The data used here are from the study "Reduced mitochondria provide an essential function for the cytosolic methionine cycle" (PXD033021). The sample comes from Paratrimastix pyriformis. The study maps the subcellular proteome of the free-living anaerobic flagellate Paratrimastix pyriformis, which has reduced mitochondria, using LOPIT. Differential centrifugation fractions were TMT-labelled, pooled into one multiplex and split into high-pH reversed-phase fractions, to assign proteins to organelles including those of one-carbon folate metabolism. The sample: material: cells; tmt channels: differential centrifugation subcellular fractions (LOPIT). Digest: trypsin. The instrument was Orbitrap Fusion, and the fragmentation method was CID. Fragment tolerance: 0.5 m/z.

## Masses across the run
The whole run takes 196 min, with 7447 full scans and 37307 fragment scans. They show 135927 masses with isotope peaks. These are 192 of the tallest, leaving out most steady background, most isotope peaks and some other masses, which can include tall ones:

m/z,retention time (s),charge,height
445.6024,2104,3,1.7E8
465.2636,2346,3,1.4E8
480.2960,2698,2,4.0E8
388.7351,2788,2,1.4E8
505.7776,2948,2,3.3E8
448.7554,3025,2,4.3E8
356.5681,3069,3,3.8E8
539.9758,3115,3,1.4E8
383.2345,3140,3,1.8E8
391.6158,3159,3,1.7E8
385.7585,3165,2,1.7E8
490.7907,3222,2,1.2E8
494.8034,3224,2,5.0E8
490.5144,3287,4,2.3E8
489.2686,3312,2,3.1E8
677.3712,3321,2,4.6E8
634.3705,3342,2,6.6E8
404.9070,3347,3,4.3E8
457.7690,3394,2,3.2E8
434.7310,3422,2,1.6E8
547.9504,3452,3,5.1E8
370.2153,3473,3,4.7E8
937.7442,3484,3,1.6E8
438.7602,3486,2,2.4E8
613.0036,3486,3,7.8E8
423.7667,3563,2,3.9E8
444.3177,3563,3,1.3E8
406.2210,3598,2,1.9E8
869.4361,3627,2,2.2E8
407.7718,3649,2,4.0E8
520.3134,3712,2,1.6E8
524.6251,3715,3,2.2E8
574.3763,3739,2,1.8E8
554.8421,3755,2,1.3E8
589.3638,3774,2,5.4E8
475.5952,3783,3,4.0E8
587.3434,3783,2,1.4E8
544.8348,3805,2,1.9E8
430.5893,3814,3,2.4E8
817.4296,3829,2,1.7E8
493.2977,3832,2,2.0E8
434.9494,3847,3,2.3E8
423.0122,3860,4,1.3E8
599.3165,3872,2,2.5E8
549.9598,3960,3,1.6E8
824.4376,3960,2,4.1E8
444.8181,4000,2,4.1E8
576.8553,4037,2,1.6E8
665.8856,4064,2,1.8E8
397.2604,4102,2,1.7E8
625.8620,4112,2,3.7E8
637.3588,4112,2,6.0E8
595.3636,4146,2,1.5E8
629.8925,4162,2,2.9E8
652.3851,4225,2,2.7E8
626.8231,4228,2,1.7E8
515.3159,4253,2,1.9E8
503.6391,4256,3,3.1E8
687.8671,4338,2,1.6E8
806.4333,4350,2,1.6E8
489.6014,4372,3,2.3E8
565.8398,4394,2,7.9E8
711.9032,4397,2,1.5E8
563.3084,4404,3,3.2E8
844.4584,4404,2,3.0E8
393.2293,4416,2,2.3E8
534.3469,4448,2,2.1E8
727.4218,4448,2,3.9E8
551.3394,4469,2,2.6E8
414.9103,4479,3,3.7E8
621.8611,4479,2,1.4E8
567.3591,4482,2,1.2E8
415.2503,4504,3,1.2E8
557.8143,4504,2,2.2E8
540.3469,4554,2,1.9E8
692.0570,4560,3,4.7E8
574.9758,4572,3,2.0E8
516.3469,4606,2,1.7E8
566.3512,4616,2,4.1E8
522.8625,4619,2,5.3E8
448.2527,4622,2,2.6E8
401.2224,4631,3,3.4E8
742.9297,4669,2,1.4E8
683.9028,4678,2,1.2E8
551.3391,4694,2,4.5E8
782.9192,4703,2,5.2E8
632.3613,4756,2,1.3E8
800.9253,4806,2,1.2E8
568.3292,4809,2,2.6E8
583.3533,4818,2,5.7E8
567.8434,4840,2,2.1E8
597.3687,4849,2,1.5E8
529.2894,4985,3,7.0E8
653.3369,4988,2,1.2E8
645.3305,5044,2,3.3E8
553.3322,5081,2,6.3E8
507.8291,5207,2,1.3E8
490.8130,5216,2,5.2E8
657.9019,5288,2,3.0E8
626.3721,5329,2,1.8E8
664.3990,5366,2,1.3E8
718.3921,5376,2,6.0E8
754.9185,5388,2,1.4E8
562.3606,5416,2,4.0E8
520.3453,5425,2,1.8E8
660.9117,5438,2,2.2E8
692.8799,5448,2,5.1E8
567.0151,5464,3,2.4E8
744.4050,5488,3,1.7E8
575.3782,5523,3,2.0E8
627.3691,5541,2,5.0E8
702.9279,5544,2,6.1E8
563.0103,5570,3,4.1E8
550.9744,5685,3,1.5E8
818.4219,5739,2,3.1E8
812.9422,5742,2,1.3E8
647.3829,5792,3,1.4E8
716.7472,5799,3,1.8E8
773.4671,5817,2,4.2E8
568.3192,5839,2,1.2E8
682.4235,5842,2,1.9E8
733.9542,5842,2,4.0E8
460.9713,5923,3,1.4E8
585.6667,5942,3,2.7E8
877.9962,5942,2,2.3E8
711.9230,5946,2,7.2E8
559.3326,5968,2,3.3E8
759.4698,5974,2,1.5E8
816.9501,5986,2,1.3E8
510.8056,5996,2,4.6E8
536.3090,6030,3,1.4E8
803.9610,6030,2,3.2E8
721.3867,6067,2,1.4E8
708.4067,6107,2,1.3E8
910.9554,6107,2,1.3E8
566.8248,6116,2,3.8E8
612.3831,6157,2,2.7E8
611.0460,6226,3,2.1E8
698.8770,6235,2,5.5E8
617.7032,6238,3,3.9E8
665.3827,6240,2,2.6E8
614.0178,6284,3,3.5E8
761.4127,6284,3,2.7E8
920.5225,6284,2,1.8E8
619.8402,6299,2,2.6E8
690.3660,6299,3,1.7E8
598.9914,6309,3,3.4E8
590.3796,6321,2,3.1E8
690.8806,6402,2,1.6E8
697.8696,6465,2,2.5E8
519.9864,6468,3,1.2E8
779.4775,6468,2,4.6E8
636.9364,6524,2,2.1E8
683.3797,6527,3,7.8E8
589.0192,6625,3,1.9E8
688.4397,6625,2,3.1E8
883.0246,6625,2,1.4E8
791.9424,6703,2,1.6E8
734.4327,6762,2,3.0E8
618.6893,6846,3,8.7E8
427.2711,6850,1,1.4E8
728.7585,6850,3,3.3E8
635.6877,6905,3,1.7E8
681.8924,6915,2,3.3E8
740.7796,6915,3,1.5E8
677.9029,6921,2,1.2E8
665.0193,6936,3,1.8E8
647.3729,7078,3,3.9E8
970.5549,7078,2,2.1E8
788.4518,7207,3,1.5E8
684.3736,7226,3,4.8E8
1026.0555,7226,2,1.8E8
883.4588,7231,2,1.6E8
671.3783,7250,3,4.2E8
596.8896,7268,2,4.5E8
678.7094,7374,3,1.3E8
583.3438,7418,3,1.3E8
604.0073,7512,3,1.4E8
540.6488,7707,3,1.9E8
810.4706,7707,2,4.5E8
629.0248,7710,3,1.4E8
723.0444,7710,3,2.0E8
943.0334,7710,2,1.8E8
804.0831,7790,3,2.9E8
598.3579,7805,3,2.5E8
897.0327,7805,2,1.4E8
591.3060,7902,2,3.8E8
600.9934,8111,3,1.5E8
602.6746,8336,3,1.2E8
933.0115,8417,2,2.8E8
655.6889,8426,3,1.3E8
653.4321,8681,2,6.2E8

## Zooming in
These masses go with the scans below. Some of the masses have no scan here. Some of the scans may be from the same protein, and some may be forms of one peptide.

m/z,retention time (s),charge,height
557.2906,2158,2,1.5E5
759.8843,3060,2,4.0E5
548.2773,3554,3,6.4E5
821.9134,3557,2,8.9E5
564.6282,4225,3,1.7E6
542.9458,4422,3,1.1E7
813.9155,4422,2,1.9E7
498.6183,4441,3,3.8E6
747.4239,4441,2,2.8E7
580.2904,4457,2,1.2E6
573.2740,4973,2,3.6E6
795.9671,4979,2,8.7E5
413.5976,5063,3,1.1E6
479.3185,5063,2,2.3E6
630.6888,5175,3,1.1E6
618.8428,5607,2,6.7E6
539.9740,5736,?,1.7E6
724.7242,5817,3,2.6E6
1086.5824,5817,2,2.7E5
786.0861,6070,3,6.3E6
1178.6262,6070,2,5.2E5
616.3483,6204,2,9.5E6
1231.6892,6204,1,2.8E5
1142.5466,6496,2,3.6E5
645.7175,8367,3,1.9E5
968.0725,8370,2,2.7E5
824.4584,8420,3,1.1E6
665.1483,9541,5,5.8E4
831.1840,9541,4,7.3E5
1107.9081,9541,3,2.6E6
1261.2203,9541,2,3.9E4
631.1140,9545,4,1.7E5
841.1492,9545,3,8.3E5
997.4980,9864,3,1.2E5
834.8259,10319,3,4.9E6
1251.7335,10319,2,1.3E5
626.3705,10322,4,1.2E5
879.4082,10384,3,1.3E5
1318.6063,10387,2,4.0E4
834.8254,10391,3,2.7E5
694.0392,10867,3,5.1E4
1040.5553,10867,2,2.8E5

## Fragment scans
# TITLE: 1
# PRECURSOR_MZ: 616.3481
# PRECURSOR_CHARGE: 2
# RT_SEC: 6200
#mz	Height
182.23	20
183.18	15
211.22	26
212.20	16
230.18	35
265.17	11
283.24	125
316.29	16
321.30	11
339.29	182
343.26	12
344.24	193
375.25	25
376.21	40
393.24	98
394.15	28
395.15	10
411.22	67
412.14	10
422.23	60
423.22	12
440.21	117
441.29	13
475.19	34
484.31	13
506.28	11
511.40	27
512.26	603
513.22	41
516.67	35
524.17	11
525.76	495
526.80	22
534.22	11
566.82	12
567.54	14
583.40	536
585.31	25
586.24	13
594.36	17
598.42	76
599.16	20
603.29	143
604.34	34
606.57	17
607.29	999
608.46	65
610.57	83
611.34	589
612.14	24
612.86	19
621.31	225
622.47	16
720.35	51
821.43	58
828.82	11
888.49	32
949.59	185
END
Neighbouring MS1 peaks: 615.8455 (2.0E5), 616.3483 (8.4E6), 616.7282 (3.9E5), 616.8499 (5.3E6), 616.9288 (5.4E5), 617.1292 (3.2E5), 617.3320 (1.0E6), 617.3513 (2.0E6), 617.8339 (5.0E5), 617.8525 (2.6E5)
Candidates, best first:
1. [+229.1629]-NPAVPLQTY (0.99)
Assigned peaks:
  182.23 y1
  283.24 y2
  411.22 y3
  621.31 y5
  720.35 y6
  888.49 y8
  344.24 b1
  512.26 b3
  611.34 b4
  821.43 b6
  949.59 b7
  393.24 y3-18
  603.29 y5-18
  583.40 a4
  607.29 parent-18^2
  412.14 y3 M+1
  513.22 b3 M+1
  622.47 y5 M+1

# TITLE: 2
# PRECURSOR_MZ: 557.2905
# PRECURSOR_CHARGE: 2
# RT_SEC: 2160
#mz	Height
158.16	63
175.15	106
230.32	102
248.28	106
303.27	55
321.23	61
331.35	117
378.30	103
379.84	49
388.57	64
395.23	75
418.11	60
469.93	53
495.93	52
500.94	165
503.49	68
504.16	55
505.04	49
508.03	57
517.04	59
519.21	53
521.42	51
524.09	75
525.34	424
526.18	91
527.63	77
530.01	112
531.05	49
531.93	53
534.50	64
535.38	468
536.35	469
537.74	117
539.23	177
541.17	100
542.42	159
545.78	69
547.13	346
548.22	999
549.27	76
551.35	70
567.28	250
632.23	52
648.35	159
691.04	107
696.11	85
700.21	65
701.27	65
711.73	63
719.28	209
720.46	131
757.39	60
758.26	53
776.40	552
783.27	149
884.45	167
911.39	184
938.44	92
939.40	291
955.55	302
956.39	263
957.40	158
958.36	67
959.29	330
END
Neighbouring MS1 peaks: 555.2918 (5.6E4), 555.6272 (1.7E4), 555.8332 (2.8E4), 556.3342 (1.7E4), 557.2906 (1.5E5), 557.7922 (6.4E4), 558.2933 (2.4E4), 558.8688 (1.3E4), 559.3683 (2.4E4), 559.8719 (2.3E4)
Candidates, best first:
1. [+229.1629]-TSETAGYR (0.99)
Assigned peaks:
  175.15 y1
  395.23 y3
  567.28 y5
  783.27 y7
  418.11 b2
  547.13 b3
  648.35 b4
  719.28 b5
  776.40 b6
  939.40 b7
  158.16 y1-17
  701.27 b5-18
  303.27 a1
  519.21 a3
  911.39 a7
  548.22 parent-18^2

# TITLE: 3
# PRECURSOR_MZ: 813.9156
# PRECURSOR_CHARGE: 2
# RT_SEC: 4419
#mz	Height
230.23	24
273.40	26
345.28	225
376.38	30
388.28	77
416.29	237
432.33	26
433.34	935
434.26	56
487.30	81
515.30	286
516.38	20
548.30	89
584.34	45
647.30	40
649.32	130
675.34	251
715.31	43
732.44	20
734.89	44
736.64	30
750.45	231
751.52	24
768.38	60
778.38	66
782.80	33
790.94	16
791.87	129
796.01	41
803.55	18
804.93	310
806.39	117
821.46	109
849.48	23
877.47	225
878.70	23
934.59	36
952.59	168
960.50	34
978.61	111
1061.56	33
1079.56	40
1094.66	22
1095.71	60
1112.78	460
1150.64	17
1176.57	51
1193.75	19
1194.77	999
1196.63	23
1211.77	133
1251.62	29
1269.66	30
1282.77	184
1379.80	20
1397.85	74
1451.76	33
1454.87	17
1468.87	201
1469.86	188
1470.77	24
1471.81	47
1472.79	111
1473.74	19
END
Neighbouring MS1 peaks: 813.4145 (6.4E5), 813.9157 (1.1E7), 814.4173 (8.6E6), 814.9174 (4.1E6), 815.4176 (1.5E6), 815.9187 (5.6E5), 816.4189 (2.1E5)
Candidates, best first:
1. [+229.1629]-DAVC[+57.0215]MATTDGK[+229.1629] (0.99)
Assigned peaks:
  376.38 y1
  433.34 y2
  548.30 y3
  649.32 y4
  750.45 y5
  821.46 y6
  952.59 y7
  1112.78 y8
  1211.77 y9
  1282.77 y10
  345.28 b1
  416.29 b2
  515.30 b3
  675.34 b4
  806.39 b5
  877.47 b6
  978.61 b7
  1079.56 b8
  1194.77 b9
  1251.62 b10
  732.44 y5-18
  803.55 y6-18
  934.59 y7-18
  1094.66 y8-18
  1193.75 y9-18
  960.50 b7-18
  1061.56 b8-18
  1176.57 b9-18
  388.28 a2
  487.30 a3
  647.30 a4
  778.38 a5
  849.48 a6
  804.93 parent-18^2
  434.26 y2 M+1
  516.38 b3 M+1
  751.52 y5 M+1

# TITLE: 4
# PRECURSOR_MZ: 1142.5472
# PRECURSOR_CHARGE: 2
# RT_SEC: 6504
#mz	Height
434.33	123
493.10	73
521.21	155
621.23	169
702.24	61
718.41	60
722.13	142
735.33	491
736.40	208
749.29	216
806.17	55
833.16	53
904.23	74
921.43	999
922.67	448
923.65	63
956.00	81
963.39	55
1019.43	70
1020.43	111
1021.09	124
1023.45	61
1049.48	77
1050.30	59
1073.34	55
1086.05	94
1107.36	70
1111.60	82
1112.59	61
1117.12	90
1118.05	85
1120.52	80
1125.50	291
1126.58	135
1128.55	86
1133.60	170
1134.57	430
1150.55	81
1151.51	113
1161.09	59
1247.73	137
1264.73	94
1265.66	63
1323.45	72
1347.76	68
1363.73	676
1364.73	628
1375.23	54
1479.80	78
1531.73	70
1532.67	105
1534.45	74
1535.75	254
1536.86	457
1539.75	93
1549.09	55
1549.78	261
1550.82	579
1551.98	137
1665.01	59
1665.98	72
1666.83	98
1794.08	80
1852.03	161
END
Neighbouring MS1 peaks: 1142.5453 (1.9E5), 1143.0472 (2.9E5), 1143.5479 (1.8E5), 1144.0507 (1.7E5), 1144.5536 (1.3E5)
Candidates, best first:
1. [+229.1629]-GFSVEGDVNTQGEPFQGMR (0.99)
Assigned peaks:
  735.33 y6
  1049.48 y9
  1150.55 y10
  1264.73 y11
  1535.75 y14
  833.16 y15^2
  434.33 b2
  521.21 b3
  749.29 b5
  1020.43 b8
  1134.57 b9
  1549.78 b13
  1794.08 b15
  621.23 y5-17
  718.41 y6-17
  1531.73 b13-18
  1532.67 b13-17
  921.43 y8 or b7
  1363.73 y12 or b11
  736.40 y6 M+1
  1050.30 y9 M+1
  1265.66 y11 M+1

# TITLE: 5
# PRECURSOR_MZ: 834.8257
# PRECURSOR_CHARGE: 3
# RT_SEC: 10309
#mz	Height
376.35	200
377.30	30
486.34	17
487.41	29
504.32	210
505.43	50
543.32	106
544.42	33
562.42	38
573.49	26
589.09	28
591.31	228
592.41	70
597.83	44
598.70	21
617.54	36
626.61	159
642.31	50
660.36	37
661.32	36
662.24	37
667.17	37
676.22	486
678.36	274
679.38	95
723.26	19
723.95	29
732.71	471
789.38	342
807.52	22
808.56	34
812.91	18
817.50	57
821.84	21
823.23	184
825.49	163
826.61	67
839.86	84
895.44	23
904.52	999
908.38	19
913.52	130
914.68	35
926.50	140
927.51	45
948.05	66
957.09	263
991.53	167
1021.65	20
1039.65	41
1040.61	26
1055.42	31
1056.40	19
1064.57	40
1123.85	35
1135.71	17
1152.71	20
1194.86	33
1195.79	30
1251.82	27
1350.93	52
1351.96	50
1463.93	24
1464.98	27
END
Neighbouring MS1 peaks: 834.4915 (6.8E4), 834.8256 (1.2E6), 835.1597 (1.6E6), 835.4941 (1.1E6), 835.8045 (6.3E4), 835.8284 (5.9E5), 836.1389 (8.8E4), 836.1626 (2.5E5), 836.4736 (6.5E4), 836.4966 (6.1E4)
Candidates, best first:
1. [+229.1629]-VTLPN[+0.9840]GTPLAGVLLTFSSQK[+229.1629] (0.90)
Assigned peaks:
  376.35 y1
  504.32 y2
  591.31 y3
  678.36 y4
  825.49 y5
  926.50 y6
  1039.65 y7
  1152.71 y8
  543.32 b3
  913.52 b7
  597.83 b10^2
  676.22 b12^2
  1463.93 b13
  732.71 b13^2
  789.38 b14^2
  839.86 b15^2
  486.34 y2-18
  660.36 y4-18
  807.52 y5-18
  895.44 b7-18
  904.52 b16-18^2
  626.61 b11^2 or y9^2
  991.53 b18-18^2 or b18-17^2
  377.30 y1 M+1
  505.43 y2 M+1
  544.42 b3 M+1
  592.41 y3 M+1
  679.38 y4 M+1
  826.61 y5 M+1
  914.68 b7 M+1
  927.51 y6 M+1
  1040.61 y7 M+1

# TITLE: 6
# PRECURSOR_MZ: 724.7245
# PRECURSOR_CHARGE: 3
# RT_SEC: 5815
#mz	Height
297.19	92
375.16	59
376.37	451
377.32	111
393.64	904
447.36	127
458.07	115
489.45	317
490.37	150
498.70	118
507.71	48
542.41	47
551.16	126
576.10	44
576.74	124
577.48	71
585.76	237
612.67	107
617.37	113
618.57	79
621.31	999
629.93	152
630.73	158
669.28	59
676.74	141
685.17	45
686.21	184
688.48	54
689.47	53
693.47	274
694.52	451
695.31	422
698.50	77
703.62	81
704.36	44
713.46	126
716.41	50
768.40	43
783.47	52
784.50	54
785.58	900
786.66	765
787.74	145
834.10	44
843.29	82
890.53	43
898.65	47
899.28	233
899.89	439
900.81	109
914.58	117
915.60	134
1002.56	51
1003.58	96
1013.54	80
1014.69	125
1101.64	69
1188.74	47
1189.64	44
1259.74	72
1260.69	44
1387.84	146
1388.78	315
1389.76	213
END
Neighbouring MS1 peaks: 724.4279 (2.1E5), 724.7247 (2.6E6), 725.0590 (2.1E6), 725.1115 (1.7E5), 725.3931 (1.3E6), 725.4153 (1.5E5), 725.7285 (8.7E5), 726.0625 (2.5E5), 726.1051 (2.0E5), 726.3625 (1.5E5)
Candidates, best first:
1. [+229.1629]-YYINTESSAEPAQLK[+229.1629] (0.99)
Assigned peaks:
  376.37 y1
  489.45 y2
  617.37 y3
  688.48 y4
  785.58 y5
  393.64 y5^2
  914.58 y6
  458.07 y6^2
  783.47 b4
  1013.54 b6
  551.16 b7^2
  629.93 b9^2
  1387.84 b10
  694.52 b10^2
  899.28 b14^2
  377.32 y1 M+1

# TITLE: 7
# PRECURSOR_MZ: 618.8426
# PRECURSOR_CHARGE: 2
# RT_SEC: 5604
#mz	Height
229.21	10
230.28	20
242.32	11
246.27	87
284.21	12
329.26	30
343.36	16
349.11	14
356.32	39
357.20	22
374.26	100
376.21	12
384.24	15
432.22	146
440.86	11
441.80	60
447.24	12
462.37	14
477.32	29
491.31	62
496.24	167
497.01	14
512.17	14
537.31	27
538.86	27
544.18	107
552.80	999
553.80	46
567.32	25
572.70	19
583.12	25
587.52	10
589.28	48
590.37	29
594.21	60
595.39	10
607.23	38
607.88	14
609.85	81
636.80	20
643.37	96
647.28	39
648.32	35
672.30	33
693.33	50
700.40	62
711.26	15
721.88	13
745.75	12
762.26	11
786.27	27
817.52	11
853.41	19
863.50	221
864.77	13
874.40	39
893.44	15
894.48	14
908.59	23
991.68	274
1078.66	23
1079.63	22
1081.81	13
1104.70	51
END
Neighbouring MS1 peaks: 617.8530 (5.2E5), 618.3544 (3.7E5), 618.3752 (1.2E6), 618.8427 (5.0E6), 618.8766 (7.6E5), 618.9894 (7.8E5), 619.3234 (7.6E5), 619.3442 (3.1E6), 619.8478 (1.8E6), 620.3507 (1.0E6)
Candidates, best first:
1. [+229.1629]-VSQVGYQLN (0.99)
Assigned peaks:
  246.27 y2
  374.26 y3
  537.31 y4
  594.21 y5
  693.33 y6
  908.59 y8
  329.26 b1
  544.18 b3
  643.37 b4
  700.40 b5
  863.50 b6
  991.68 b7
  1104.70 b8
  609.85 parent-18^2
  595.39 y5 M+1

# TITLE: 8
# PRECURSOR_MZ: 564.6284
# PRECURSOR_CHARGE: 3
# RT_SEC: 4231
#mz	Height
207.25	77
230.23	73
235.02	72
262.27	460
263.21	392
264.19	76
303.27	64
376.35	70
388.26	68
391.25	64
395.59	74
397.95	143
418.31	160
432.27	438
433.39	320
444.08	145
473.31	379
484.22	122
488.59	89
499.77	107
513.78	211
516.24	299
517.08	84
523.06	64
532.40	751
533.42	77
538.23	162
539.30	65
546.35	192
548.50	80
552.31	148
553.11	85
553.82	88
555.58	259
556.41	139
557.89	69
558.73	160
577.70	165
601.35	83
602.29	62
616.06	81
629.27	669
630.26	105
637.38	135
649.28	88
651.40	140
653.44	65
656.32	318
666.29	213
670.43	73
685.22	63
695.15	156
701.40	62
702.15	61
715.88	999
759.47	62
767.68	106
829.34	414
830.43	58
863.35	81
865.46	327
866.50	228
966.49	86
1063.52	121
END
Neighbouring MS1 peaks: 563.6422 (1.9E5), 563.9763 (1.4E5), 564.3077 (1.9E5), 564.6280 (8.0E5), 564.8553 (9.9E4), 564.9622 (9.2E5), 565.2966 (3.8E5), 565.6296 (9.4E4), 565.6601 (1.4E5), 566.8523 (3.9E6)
Candidates, best first:
1. [+229.1629]-SAQLPHYQFESR (0.99)
Assigned peaks:
  262.27 y2
  391.25 y3
  538.23 y4
  666.29 y5
  829.34 y6
  966.49 y7
  484.22 y7^2
  1063.52 y8
  532.40 y8^2
  388.26 b2
  516.24 b3
  629.27 b4
  863.35 b6
  432.27 b6^2
  513.78 b7^2
  577.70 b8^2
  651.40 b9^2
  715.88 b10^2
  759.47 b11^2
  649.28 y5-17
  601.35 a4
  558.73 parent-18^3
  517.08 b3 M+1
  539.30 y4 M+1
  630.26 b4 M+1
  830.43 y6 M+1

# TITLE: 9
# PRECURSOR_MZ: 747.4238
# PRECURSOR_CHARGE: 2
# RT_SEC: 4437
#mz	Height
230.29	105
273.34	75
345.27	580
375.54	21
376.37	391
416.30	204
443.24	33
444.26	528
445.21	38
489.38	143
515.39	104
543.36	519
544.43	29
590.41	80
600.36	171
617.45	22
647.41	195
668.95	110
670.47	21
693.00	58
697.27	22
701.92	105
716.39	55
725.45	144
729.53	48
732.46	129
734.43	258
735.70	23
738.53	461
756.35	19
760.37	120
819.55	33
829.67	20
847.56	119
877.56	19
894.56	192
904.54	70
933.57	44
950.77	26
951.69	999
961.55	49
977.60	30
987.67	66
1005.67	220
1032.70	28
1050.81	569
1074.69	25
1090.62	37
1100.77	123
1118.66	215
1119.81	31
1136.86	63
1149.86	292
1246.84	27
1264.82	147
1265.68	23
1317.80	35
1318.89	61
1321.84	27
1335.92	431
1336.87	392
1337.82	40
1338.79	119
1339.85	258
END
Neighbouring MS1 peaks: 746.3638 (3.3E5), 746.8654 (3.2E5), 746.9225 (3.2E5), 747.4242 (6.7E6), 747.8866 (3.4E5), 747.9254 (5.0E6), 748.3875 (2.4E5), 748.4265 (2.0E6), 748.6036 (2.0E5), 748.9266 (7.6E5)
Candidates, best first:
1. [+229.1629]-DVVGC[+57.0215]SGTIK[+229.1629] (0.99)
Assigned peaks:
  376.37 y1
  489.38 y2
  590.41 y3
  647.41 y4
  734.43 y5
  894.56 y6
  951.69 y7
  1050.81 y8
  1149.86 y9
  345.27 b1
  444.26 b2
  543.36 b3
  600.36 b4
  760.37 b5
  847.56 b6
  904.54 b7
  1005.67 b8
  1118.66 b9
  716.39 y5-18
  877.56 y6-17
  933.57 y7-18
  1032.70 y8-18
  829.67 b6-18
  987.67 b8-18
  1100.77 b9-18
  416.30 a2
  515.39 a3
  732.46 a5
  819.55 a6
  977.60 a8
  1090.62 a9
  738.53 parent-18^2
  445.21 b2 M+1
  544.43 b3 M+1
  1119.81 b9 M+1

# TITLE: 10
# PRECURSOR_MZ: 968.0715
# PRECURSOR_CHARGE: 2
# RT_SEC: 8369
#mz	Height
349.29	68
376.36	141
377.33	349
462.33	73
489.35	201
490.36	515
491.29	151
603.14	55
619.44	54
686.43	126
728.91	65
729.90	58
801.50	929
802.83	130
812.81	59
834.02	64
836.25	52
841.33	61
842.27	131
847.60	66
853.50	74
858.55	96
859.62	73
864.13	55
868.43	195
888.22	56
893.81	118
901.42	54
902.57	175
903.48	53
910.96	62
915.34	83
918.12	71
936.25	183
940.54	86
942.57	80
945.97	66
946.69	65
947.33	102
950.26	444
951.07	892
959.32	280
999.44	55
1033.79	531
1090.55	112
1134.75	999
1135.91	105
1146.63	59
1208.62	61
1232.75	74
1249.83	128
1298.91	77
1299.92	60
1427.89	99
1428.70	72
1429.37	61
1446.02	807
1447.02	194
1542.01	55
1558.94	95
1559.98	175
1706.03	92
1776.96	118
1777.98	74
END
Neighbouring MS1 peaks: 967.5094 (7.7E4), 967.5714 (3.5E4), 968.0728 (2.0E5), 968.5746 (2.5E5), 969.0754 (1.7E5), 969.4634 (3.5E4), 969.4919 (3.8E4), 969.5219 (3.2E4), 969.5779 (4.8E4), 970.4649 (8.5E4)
Candidates, best first:
1. [+229.1629]-FLPVDTPGNYILK[+229.1629] (0.99)
Assigned peaks:
  376.36 y1
  489.35 y2
  1033.79 y7
  1134.75 y8
  1249.83 y9
  1446.02 y11
  1558.94 y12
  377.33 b1
  490.36 b2
  686.43 b4
  801.50 b5
  902.57 b6
  1559.98 b12
  1232.75 y9-17
  1427.89 y11-18
  349.29 a1
  462.33 a2
  959.32 parent-18^2
  491.29 b2 M+1
  903.48 b6 M+1
  1135.91 y8 M+1
  1447.02 y11 M+1

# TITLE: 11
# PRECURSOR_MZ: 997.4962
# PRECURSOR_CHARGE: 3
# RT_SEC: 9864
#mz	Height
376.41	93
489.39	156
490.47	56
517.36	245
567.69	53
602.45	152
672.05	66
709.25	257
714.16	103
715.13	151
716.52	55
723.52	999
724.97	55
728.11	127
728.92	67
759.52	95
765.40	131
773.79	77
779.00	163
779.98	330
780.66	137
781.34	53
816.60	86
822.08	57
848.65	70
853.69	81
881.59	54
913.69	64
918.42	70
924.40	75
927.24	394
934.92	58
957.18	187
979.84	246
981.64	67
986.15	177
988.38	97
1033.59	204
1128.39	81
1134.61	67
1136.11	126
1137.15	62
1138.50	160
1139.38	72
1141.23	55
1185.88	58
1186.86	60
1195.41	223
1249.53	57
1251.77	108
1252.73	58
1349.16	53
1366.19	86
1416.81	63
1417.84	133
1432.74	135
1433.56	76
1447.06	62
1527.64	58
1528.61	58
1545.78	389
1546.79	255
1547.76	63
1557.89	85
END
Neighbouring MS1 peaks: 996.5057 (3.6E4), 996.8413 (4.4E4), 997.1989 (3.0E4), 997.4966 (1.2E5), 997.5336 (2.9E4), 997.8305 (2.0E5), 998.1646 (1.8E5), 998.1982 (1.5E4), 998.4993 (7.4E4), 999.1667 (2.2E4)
Against scan 10, the neutral mass is about 1055.34 Da heavier. The peaks in common include that scan's y1, y2, y7 and y8. Shifted by that mass: scan 10's b1 to 1432.74 (b12 here), b2 to 1545.78 (b13 here).
Candidates, best first:
1. ESVEC[+57.0215]DPTGYFFLPVDTPGNYILK[+229.1629] (0.99)
Assigned peaks:
  376.41 y1
  489.39 y2
  602.45 y3
  765.40 y4
  1033.59 y7
  517.36 y7^2
  1134.61 y8
  723.52 y11^2
  779.98 y12^2
  853.69 y13^2
  927.24 y14^2
  1136.11 y18^2
  918.42 b8
  1138.50 b10
  1432.74 b12
  1545.78 b13
  822.08 b14^2
  979.84 b17^2
  1195.41 b21^2
  1251.77 b22^2
  1527.64 b13-18
  490.47 y2 M+1
  1139.38 b10 M+1
  1433.56 b12 M+1
  1528.61 b13-18 M+1
  1546.79 b13 M+1

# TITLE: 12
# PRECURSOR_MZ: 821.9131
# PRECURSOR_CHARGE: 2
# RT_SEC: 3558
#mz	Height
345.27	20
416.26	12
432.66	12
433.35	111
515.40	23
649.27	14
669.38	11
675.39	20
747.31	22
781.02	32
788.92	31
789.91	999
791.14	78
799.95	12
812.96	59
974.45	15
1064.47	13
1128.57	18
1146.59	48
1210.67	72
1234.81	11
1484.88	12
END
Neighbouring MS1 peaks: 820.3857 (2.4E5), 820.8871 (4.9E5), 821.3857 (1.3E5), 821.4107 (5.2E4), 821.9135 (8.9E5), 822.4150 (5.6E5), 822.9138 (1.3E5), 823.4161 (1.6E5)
Relative to scan 3, this peptide measures about 15.99 Da heavier. The peaks in common include scan 3's b1, b3, b4 and y2. Shifted by that mass: scan 3's y8 to 1128.57.
Candidates, best first:
1. [+229.1629]-DAVC[+57.0215]M[+15.9949]ATTDGK[+229.1629] (0.99)
Assigned peaks:
  433.35 y2
  1128.57 y8
  345.27 b1
  515.40 b3
  675.39 b4
  812.96 parent-18^2

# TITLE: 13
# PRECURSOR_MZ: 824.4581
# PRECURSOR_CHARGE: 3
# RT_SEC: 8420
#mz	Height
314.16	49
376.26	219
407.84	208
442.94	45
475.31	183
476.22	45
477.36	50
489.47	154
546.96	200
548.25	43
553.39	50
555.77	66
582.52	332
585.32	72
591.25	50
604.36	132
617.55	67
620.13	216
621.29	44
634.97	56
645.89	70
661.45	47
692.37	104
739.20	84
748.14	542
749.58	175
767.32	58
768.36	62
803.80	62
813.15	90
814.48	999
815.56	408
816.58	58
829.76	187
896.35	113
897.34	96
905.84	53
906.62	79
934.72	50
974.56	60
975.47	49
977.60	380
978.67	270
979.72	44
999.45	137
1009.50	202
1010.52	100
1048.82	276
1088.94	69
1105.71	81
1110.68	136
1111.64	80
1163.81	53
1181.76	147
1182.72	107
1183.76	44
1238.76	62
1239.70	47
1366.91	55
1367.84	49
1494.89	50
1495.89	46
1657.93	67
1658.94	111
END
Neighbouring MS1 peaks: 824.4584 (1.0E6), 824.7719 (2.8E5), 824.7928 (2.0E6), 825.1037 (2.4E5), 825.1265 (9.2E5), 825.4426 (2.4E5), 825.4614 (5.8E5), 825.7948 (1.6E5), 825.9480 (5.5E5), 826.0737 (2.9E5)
Candidates, best first:
1. [+229.1629]-NLYFELTAGQQYPIEVK[+229.1629] (0.99)
Assigned peaks:
  376.26 y1
  475.31 y2
  604.36 y3
  814.48 y5
  407.84 y5^2
  977.60 y6
  489.47 y6^2
  1105.71 y7
  553.39 y7^2
  617.55 y8^2
  645.89 y9^2
  767.32 b4
  896.35 b5
  1009.50 b6
  1110.68 b7
  591.25 b8^2
  1238.76 b9
  620.13 b9^2
  1494.89 b11
  748.14 b11^2
  1657.93 b12
  829.76 b12^2
  934.72 b14^2
  1048.82 b16^2
  582.52 b8-18^2
  999.45 b15^2 or y15-17^2
  476.22 y2 M+1
  815.56 y5 M+1
  978.67 y6 M+1
  1010.52 b6 M+1
  1111.64 b7 M+1
  1239.70 b9 M+1
  1495.89 b11 M+1

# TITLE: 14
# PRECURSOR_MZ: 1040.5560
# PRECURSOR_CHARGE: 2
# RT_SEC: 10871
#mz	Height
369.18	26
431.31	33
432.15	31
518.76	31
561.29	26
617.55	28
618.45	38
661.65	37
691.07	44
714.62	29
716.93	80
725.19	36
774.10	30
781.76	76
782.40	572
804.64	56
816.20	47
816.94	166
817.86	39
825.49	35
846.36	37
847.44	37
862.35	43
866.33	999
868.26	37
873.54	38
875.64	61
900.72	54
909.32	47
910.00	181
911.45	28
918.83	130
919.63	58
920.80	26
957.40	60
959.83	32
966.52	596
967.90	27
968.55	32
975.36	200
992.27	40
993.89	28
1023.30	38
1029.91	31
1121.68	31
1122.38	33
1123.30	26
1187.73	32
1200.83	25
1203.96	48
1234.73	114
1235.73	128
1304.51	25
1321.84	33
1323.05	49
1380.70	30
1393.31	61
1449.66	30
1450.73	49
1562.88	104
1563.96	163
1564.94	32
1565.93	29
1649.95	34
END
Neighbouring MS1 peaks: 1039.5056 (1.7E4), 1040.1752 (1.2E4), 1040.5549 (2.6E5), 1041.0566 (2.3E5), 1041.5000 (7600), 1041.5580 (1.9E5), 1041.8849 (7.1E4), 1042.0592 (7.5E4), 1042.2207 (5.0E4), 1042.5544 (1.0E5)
Candidates, best first:
1. [+229.1629]-FLAENDSDLSQISVSLL (0.90)
Assigned peaks:
  431.31 y4
  959.83 y9
  804.64 b5
  1121.68 b8
  1234.73 b9
  1321.84 b10
  1449.66 b11
  1562.88 b12
  1649.95 b13

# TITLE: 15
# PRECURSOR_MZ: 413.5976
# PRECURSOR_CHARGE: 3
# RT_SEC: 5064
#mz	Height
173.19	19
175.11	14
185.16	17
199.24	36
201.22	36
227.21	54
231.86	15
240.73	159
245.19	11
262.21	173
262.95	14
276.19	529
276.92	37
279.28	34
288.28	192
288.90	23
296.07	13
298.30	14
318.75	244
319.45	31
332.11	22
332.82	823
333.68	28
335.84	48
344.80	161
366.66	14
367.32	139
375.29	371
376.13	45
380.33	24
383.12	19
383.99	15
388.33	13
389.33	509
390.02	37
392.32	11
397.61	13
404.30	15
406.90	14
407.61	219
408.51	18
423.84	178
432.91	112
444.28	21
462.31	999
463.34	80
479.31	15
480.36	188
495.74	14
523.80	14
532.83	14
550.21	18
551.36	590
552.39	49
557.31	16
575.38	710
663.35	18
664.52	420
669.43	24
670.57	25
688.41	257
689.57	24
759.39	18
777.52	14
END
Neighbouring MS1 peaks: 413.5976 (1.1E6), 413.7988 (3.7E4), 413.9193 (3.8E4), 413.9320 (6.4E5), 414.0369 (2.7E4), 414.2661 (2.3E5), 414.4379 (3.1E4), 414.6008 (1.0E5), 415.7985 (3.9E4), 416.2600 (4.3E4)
Candidates, best first:
1. [+229.1629]-HLAILSLSR (0.99)
Assigned peaks:
  262.21 y2
  375.29 y3
  462.31 y4
  575.38 y5
  288.28 y5^2
  688.41 y6
  344.80 y6^2
  367.32 b1
  480.36 b2
  240.73 b2^2
  551.36 b3
  276.19 b3^2
  664.52 b4
  332.82 b4^2
  389.33 b5^2
  432.91 b6^2
  444.28 y4-18
  279.28 y5-18^2
  335.84 y6-18^2
  423.84 b6-18^2
  407.61 parent-18^3
  376.13 y3 M+1
  463.34 y4 M+1
  552.39 b3 M+1
  689.57 y6 M+1

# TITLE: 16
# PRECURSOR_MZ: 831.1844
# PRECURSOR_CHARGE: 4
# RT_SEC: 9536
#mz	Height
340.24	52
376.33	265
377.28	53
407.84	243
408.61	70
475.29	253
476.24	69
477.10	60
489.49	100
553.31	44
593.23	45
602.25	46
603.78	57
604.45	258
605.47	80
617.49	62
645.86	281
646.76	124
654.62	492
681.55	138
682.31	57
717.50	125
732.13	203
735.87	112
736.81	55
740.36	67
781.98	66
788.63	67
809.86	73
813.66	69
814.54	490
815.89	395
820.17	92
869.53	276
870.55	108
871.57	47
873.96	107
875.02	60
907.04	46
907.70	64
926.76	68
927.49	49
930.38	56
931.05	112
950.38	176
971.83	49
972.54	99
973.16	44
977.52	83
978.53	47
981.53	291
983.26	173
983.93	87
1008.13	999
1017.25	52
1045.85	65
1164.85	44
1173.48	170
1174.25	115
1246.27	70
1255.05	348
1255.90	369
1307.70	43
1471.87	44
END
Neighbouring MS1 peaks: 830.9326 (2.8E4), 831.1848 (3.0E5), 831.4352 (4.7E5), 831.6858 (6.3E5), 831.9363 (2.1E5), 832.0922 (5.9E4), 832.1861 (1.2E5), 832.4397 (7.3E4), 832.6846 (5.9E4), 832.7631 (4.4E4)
Relative to scan 13, the neutral mass is about 850.36 Da heavier. The peaks in common include that scan's y3, y5, y5^2, y6, y6^2, y7^2, y8^2 and y9^2. Shifted by that mass, divided by the ion's charge: scan 13's b11^2 to 1173.48 (b18^2 here), b12^2 to 1255.05 (b19^2 here).
Candidates, best first:
1. [+229.1629]-EYAFEPNNLYFELTAGQQYPIEVK[+229.1629] (0.99)
Assigned peaks:
  376.33 y1
  475.29 y2
  604.45 y3
  717.50 y4
  814.54 y5
  407.84 y5^2
  977.52 y6
  489.49 y6^2
  553.31 y7^2
  617.49 y8^2
  645.86 y9^2
  681.55 y10^2
  732.13 y11^2
  788.63 y12^2
  926.76 y14^2
  1008.13 y15^2
  593.23 b3
  740.36 b4
  869.53 b5
  1307.70 b9
  735.87 b10^2
  873.96 b12^2
  1173.48 b18^2
  1255.05 b19^2
  654.62 b9^2 or b14^3
  377.28 y1 M+1
  476.24 y2 M+1
  605.47 y3 M+1
  870.55 b5 M+1
  978.53 y6 M+1

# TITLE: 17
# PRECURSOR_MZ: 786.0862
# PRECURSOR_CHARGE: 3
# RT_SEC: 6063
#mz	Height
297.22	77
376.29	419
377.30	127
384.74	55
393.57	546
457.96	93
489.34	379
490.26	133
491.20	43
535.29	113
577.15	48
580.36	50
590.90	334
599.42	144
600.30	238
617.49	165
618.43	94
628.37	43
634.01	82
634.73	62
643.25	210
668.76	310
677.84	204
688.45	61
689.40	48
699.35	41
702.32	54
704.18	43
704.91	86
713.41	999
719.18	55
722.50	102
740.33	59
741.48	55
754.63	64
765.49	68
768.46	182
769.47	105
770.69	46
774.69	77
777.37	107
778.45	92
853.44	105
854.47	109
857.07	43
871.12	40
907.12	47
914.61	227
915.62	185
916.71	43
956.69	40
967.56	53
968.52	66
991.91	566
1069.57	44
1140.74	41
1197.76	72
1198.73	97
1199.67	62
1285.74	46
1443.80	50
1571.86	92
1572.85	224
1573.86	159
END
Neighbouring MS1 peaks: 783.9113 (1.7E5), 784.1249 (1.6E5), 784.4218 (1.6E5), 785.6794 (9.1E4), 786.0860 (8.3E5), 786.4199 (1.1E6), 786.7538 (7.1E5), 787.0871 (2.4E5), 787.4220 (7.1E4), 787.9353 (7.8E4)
Against scan 6, the neutral mass is about 184.09 Da heavier. Recurring here: that scan's y1, y2, y3, y4, y5^2, y6 and y6^2. Moved by the same mass, divided by the ion's charge: that scan's b7^2 to 643.25 (b9^2 here), b10 to 1571.86 (b12 here).
Candidates, best first:
1. [+229.1629]-PSYYINTESSAEPAQLK[+229.1629] (0.99)
Assigned peaks:
  376.29 y1
  489.34 y2
  617.49 y3
  688.45 y4
  393.57 y5^2
  914.61 y6
  457.96 y6^2
  580.36 y9^2
  740.33 b4
  853.44 b5
  643.25 b9^2
  1571.86 b12
  600.30 y3-17
  768.46 y5-17
  968.52 y7-17
  634.01 b9-18^2
  777.37 b12-18^2
  599.42 b8^2 or y3-18
  377.30 y1 M+1
  490.26 y2 M+1
  769.47 y5-17 M+1

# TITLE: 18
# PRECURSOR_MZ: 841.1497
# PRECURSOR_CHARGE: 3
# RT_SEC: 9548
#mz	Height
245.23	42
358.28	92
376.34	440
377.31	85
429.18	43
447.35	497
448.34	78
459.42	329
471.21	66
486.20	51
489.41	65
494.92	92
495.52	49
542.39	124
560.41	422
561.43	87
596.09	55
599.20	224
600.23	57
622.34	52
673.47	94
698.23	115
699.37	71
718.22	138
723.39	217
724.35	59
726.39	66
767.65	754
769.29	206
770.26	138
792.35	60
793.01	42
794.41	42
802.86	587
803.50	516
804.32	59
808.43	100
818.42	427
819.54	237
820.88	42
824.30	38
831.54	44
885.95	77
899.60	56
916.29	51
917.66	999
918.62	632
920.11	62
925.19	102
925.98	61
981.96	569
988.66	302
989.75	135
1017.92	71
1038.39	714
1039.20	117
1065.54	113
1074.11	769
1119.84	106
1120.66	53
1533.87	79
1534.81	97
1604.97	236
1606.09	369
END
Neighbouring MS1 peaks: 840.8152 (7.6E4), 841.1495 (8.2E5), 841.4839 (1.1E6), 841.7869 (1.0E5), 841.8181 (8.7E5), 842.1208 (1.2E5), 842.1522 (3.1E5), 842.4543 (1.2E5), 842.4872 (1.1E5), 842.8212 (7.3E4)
Candidates, best first:
1. [+229.1629]-QTYTIPSVAEDVAPFLIAK[+229.1629] (0.99)
Assigned peaks:
  376.34 y1
  447.35 y2
  560.41 y3
  673.47 y4
  917.66 y6
  988.66 y7
  494.92 y7^2
  358.28 b1
  622.34 b3
  723.39 b4
  1119.84 b8
  596.09 b9^2
  718.22 b11^2
  1533.87 b12
  767.65 b12^2
  1604.97 b13
  802.86 b13^2
  925.19 b15^2
  981.96 b16^2
  1038.39 b17^2
  542.39 y3-18
  899.60 y6-18
  818.42 b5-18
  808.43 a5
  459.42 b2 or y6^2
  377.31 y1 M+1
  448.34 y2 M+1
  561.43 y3 M+1
  724.35 b4 M+1
  819.54 b5-18 M+1
  918.62 y6 M+1
  989.75 y7 M+1
  1120.66 b8 M+1

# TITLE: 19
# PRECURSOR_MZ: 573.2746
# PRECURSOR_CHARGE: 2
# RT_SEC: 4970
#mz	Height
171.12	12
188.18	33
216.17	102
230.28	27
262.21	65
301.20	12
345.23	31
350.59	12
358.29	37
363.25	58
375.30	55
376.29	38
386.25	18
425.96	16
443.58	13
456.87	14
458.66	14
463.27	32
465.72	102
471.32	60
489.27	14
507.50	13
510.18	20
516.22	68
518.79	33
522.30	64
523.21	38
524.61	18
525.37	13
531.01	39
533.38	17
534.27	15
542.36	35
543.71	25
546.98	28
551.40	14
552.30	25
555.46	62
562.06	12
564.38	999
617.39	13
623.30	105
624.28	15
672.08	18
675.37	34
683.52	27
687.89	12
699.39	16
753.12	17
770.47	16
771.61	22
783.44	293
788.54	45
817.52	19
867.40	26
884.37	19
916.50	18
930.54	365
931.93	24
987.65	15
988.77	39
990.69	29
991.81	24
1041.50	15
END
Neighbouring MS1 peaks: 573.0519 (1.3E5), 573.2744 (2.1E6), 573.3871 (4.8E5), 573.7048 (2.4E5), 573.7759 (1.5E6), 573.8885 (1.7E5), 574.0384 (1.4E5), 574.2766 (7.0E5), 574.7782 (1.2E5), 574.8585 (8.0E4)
Candidates, best first:
1. NTFC[+57.0215]TFLSR (0.99)
Assigned peaks:
  262.21 y2
  375.30 y3
  522.30 y4
  623.30 y5
  783.44 y6
  930.54 y7
  465.72 y7^2
  516.22 y8^2
  216.17 b2
  363.25 b3
  523.21 b4
  358.29 y3-17
  345.23 b3-18
  867.40 b7-17
  188.18 a2
  564.38 parent-18^2

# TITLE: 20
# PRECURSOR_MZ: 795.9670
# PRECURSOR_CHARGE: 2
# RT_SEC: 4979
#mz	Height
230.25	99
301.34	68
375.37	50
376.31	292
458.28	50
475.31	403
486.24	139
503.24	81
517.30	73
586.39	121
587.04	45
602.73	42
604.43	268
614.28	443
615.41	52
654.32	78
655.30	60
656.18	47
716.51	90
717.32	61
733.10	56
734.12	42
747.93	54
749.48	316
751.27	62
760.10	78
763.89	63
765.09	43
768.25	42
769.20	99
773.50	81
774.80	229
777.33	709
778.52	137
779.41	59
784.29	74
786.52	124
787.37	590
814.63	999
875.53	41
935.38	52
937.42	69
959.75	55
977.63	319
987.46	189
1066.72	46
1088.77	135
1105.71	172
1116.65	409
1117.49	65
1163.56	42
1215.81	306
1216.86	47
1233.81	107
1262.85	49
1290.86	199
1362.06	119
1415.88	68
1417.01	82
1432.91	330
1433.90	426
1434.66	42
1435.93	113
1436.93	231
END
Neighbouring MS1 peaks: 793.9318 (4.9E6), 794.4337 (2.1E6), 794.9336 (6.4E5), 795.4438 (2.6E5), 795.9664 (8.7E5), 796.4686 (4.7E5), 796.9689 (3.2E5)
Relative to scan 13, the neutral mass is about 880.43 Da lighter. Recurring here: scan 13's y1, y2, y3, y5, y6 and y7. Shifted by that mass: scan 13's b11 to 614.28 (b4 here), b12 to 777.33 (b5 here).
Candidates, best first:
1. [+229.1629]-AGQQYPIEVK[+229.1629] (0.99)
Assigned peaks:
  376.31 y1
  475.31 y2
  604.43 y3
  814.63 y5
  977.63 y6
  1105.71 y7
  1233.81 y8
  1290.86 y9
  301.34 b1
  486.24 b3
  614.28 b4
  777.33 b5
  987.46 b7
  1116.65 b8
  1215.81 b9
  586.39 a4 or y3-18
  1088.77 y7-17 or a8
  787.37 parent-18^2
  615.41 b4 M+1
  778.52 b5 M+1
  1117.49 b8 M+1

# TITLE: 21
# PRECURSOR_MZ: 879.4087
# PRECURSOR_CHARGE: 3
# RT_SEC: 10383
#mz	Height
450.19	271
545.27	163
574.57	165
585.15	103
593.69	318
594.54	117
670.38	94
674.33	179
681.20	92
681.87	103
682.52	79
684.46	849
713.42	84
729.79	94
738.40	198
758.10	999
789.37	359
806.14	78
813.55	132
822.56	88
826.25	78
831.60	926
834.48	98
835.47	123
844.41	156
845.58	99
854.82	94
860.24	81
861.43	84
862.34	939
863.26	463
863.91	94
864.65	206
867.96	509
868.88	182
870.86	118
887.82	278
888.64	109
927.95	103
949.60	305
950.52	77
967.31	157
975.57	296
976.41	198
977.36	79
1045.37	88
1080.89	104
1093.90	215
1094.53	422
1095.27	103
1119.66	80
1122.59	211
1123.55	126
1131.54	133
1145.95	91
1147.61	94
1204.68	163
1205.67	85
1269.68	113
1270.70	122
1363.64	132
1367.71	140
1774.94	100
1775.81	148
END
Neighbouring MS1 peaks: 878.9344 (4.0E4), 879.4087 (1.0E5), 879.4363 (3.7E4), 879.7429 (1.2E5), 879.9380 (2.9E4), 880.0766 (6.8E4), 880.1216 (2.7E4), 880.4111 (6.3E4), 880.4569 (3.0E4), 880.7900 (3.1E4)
Candidates, best first:
1. [+229.1629]-ESVEC[+57.0215]DPTGYFFLPVDTPGNY (0.99)
Assigned peaks:
  450.19 y4
  862.34 y8
  975.57 y9
  1122.59 y10
  1269.68 y11
  545.27 b3
  674.33 b4
  834.48 b5
  949.60 b6
  1147.61 b8
  1204.68 b9
  1367.71 b10
  684.46 b10^2
  758.10 b11^2
  831.60 b12^2
  1774.94 b13
  887.82 b13^2
  1093.90 b17^2
  844.41 y8-18
  822.56 b12-18^2
  845.58 y8-18 M+1
  863.26 y8 M+1
  950.52 b6 M+1
  976.41 y9 M+1
  1123.55 y10 M+1
  1205.67 b9 M+1

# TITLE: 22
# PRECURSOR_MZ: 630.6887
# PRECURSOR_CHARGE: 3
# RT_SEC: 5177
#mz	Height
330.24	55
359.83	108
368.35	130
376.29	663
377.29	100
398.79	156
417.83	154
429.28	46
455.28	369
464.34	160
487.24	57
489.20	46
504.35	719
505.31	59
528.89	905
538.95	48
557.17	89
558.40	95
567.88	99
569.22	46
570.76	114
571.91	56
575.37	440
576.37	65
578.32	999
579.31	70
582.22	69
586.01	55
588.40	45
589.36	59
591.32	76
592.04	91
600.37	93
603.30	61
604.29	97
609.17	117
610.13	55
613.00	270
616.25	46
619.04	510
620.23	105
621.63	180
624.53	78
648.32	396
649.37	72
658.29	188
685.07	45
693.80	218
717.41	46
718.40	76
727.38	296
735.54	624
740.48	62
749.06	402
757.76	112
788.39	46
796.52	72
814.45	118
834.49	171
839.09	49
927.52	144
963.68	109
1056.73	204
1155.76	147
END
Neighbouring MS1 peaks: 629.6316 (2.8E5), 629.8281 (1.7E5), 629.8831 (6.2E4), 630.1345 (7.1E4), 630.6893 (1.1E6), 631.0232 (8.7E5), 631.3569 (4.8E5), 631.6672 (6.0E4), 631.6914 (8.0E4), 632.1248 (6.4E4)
Candidates, best first:
1. [+229.1629]-QAAGAVSIEVC[+57.0215]AQK[+229.1629] (0.99)
Assigned peaks:
  376.29 y1
  504.35 y2
  575.37 y3
  735.54 y4
  368.35 y4^2
  834.49 y5
  417.83 y5^2
  963.68 y6
  538.95 y7^2
  429.28 b2
  727.38 b6
  814.45 b7
  927.52 b8
  464.34 b8^2
  1056.73 b9
  528.89 b9^2
  1155.76 b10
  578.32 b10^2
  693.80 b12^2
  487.24 y2-17
  558.40 y3-17
  717.41 y4-18
  718.40 y4-17
  796.52 b7-18
  398.79 b7-18^2
  455.28 b8-18^2
  685.07 b12-18^2
  749.06 b13-18^2
  330.24 a1
  600.37 a5
  658.29 b11^2 or y10-18^2
  377.29 y1 M+1
  505.31 y2 M+1
  576.37 y3 M+1

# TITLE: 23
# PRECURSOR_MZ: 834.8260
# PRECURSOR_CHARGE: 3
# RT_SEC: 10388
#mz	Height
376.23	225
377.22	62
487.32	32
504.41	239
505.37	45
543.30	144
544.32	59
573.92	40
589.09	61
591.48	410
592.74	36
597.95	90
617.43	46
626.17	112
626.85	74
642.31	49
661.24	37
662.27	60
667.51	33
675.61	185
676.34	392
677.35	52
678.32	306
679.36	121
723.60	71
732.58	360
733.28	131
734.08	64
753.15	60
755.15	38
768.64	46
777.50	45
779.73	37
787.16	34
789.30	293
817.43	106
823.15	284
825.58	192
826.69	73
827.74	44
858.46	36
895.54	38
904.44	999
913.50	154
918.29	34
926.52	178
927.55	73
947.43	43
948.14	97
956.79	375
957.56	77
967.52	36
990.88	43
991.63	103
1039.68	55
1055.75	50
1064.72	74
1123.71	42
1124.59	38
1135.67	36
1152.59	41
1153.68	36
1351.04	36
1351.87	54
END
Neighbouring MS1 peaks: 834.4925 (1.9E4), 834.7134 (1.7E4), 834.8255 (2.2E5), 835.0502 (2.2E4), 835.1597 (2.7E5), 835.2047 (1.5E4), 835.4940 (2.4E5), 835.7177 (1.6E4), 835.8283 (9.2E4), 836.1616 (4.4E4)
The same precursor as scan 5. The peaks in common include scan 5's y1, y2, y3, y4, y5, y6, y7 and y8.
Candidates, best first:
1. [+229.1629]-VTLPN[+0.9840]GTPLAGVLLTFSSQK[+229.1629] (0.90)
Assigned peaks:
  376.23 y1
  504.41 y2
  591.48 y3
  678.32 y4
  825.58 y5
  926.52 y6
  1039.68 y7
  1152.59 y8
  543.30 b3
  913.50 b7
  1123.71 b9
  597.95 b10^2
  676.34 b12^2
  732.58 b13^2
  789.30 b14^2
  956.79 b17^2
  487.32 y2-17
  1135.67 y8-17
  895.54 b7-18
  904.44 b16-18^2
  626.17 b11^2 or y9^2
  377.22 y1 M+1
  505.37 y2 M+1
  544.32 b3 M+1
  679.36 y4 M+1
  826.69 y5 M+1
  927.55 y6 M+1
  1153.68 y8 M+1

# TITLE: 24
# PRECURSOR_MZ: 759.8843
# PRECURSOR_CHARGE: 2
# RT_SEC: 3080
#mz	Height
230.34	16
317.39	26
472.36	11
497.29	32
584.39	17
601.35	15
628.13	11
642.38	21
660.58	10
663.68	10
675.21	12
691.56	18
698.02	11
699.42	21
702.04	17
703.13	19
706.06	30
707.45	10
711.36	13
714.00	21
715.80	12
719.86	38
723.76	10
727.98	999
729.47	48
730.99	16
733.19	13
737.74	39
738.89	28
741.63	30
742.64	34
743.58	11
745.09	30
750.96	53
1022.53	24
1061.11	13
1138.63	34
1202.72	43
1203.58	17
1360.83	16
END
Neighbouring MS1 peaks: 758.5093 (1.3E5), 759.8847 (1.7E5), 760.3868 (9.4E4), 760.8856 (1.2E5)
Candidates, best first:
1. [+229.1629]-SPM[+15.9949]QTTMPPQR (0.80)
Assigned peaks:
  497.29 y4
  729.47 y6
  1202.72 y10
  317.39 b1
  1022.53 b7
  750.96 parent-18^2
  1203.58 y10 M+1

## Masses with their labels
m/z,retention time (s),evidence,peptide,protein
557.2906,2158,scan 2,[+229.1629]-TSETAGYR,Nodal modulator 3 (A0ABQ8UQM5)
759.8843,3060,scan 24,[+229.1629]-SPM[+15.9949]QTTMPPQR (uncertain),"Nodal modulator 3 (A0ABQ8UQM5), if the peptide is right"
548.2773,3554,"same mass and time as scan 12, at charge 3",[+229.1629]-DAVC[+57.0215]M[+15.9949]ATTDGK[+229.1629],Nodal modulator 3 (A0ABQ8UQM5)
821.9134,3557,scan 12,[+229.1629]-DAVC[+57.0215]M[+15.9949]ATTDGK[+229.1629],Nodal modulator 3 (A0ABQ8UQM5)
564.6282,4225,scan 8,[+229.1629]-SAQLPHYQFESR,Nodal modulator 3 (A0ABQ8UQM5)
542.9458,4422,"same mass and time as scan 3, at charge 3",[+229.1629]-DAVC[+57.0215]MATTDGK[+229.1629],Nodal modulator 3 (A0ABQ8UQM5)
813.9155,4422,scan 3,[+229.1629]-DAVC[+57.0215]MATTDGK[+229.1629],Nodal modulator 3 (A0ABQ8UQM5)
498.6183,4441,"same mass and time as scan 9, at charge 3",[+229.1629]-DVVGC[+57.0215]SGTIK[+229.1629],Nodal modulator 3 (A0ABQ8UQM5)
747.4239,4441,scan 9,[+229.1629]-DVVGC[+57.0215]SGTIK[+229.1629],Nodal modulator 3 (A0ABQ8UQM5)
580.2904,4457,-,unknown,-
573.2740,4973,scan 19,NTFC[+57.0215]TFLSR,Nodal modulator 3 (A0ABQ8UQM5)
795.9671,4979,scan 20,[+229.1629]-AGQQYPIEVK[+229.1629],Nodal modulator 3 (A0ABQ8UQM5)
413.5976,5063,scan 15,[+229.1629]-HLAILSLSR,Nodal modulator 3 (A0ABQ8UQM5)
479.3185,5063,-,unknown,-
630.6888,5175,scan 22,[+229.1629]-QAAGAVSIEVC[+57.0215]AQK[+229.1629],Nodal modulator 3 (A0ABQ8UQM5)
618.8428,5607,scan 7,[+229.1629]-VSQVGYQLN,Nodal modulator 3 (A0ABQ8UQM5)
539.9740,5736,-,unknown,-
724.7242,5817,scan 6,[+229.1629]-YYINTESSAEPAQLK[+229.1629],Nodal modulator 3 (A0ABQ8UQM5)
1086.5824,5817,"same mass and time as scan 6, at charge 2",[+229.1629]-YYINTESSAEPAQLK[+229.1629],Nodal modulator 3 (A0ABQ8UQM5)
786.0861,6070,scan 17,[+229.1629]-PSYYINTESSAEPAQLK[+229.1629],Nodal modulator 3 (A0ABQ8UQM5)
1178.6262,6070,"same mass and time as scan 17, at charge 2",[+229.1629]-PSYYINTESSAEPAQLK[+229.1629],Nodal modulator 3 (A0ABQ8UQM5)
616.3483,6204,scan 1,[+229.1629]-NPAVPLQTY,Nodal modulator 3 (A0ABQ8UQM5)
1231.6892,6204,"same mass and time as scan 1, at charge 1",[+229.1629]-NPAVPLQTY,Nodal modulator 3 (A0ABQ8UQM5)
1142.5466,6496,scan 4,[+229.1629]-GFSVEGDVNTQGEPFQGMR,Nodal modulator 3 (A0ABQ8UQM5)
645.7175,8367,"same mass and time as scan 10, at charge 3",[+229.1629]-FLPVDTPGNYILK[+229.1629],Nodal modulator 3 (A0ABQ8UQM5)
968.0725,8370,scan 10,[+229.1629]-FLPVDTPGNYILK[+229.1629],Nodal modulator 3 (A0ABQ8UQM5)
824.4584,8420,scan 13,[+229.1629]-NLYFELTAGQQYPIEVK[+229.1629],Nodal modulator 3 (A0ABQ8UQM5)
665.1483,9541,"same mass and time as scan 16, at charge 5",[+229.1629]-EYAFEPNNLYFELTAGQQYPIEVK[+229.1629],Nodal modulator 3 (A0ABQ8UQM5)
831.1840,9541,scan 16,[+229.1629]-EYAFEPNNLYFELTAGQQYPIEVK[+229.1629],Nodal modulator 3 (A0ABQ8UQM5)
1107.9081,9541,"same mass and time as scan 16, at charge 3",[+229.1629]-EYAFEPNNLYFELTAGQQYPIEVK[+229.1629],Nodal modulator 3 (A0ABQ8UQM5)
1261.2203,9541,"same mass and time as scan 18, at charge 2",[+229.1629]-QTYTIPSVAEDVAPFLIAK[+229.1629],Nodal modulator 3 (A0ABQ8UQM5)
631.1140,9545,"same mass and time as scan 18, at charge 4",[+229.1629]-QTYTIPSVAEDVAPFLIAK[+229.1629],Nodal modulator 3 (A0ABQ8UQM5)
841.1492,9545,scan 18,[+229.1629]-QTYTIPSVAEDVAPFLIAK[+229.1629],Nodal modulator 3 (A0ABQ8UQM5)
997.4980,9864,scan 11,ESVEC[+57.0215]DPTGYFFLPVDTPGNYILK[+229.1629],Nodal modulator 3 (A0ABQ8UQM5)
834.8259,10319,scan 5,[+229.1629]-VTLPN[+0.9840]GTPLAGVLLTFSSQK[+229.1629],Nodal modulator 3 (A0ABQ8UQM5)
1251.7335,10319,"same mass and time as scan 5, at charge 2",[+229.1629]-VTLPN[+0.9840]GTPLAGVLLTFSSQK[+229.1629],Nodal modulator 3 (A0ABQ8UQM5)
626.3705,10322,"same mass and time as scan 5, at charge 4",[+229.1629]-VTLPN[+0.9840]GTPLAGVLLTFSSQK[+229.1629],Nodal modulator 3 (A0ABQ8UQM5)
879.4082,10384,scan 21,[+229.1629]-ESVEC[+57.0215]DPTGYFFLPVDTPGNY,Nodal modulator 3 (A0ABQ8UQM5)
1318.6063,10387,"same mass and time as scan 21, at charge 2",[+229.1629]-ESVEC[+57.0215]DPTGYFFLPVDTPGNY,Nodal modulator 3 (A0ABQ8UQM5)
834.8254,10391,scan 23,[+229.1629]-VTLPN[+0.9840]GTPLAGVLLTFSSQK[+229.1629],Nodal modulator 3 (A0ABQ8UQM5)
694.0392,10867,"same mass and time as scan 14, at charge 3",[+229.1629]-FLAENDSDLSQISVSLL,Nodal modulator 3 (A0ABQ8UQM5)
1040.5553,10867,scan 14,[+229.1629]-FLAENDSDLSQISVSLL,Nodal modulator 3 (A0ABQ8UQM5)

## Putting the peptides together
- Scans 1, 2, 3, 4, 5, 6, 7, 8, 9, 10, 11, 12, 13, 14, 15, 16, 17, 18, 19, 20, 21, 22 and 23: 21 peptides of Nodal modulator 3 (PAPYR_3891, A0ABQ8UQM5). These scans cover residues 27-36, 44-60, 69-92, 214-232, 257-267, 367-378, 431-439, 560-568, 619-635, 655-663, 788-795, 841-860, 892-915 and 1026-1064 of its 1213 residues. Scan 24 may belong here too.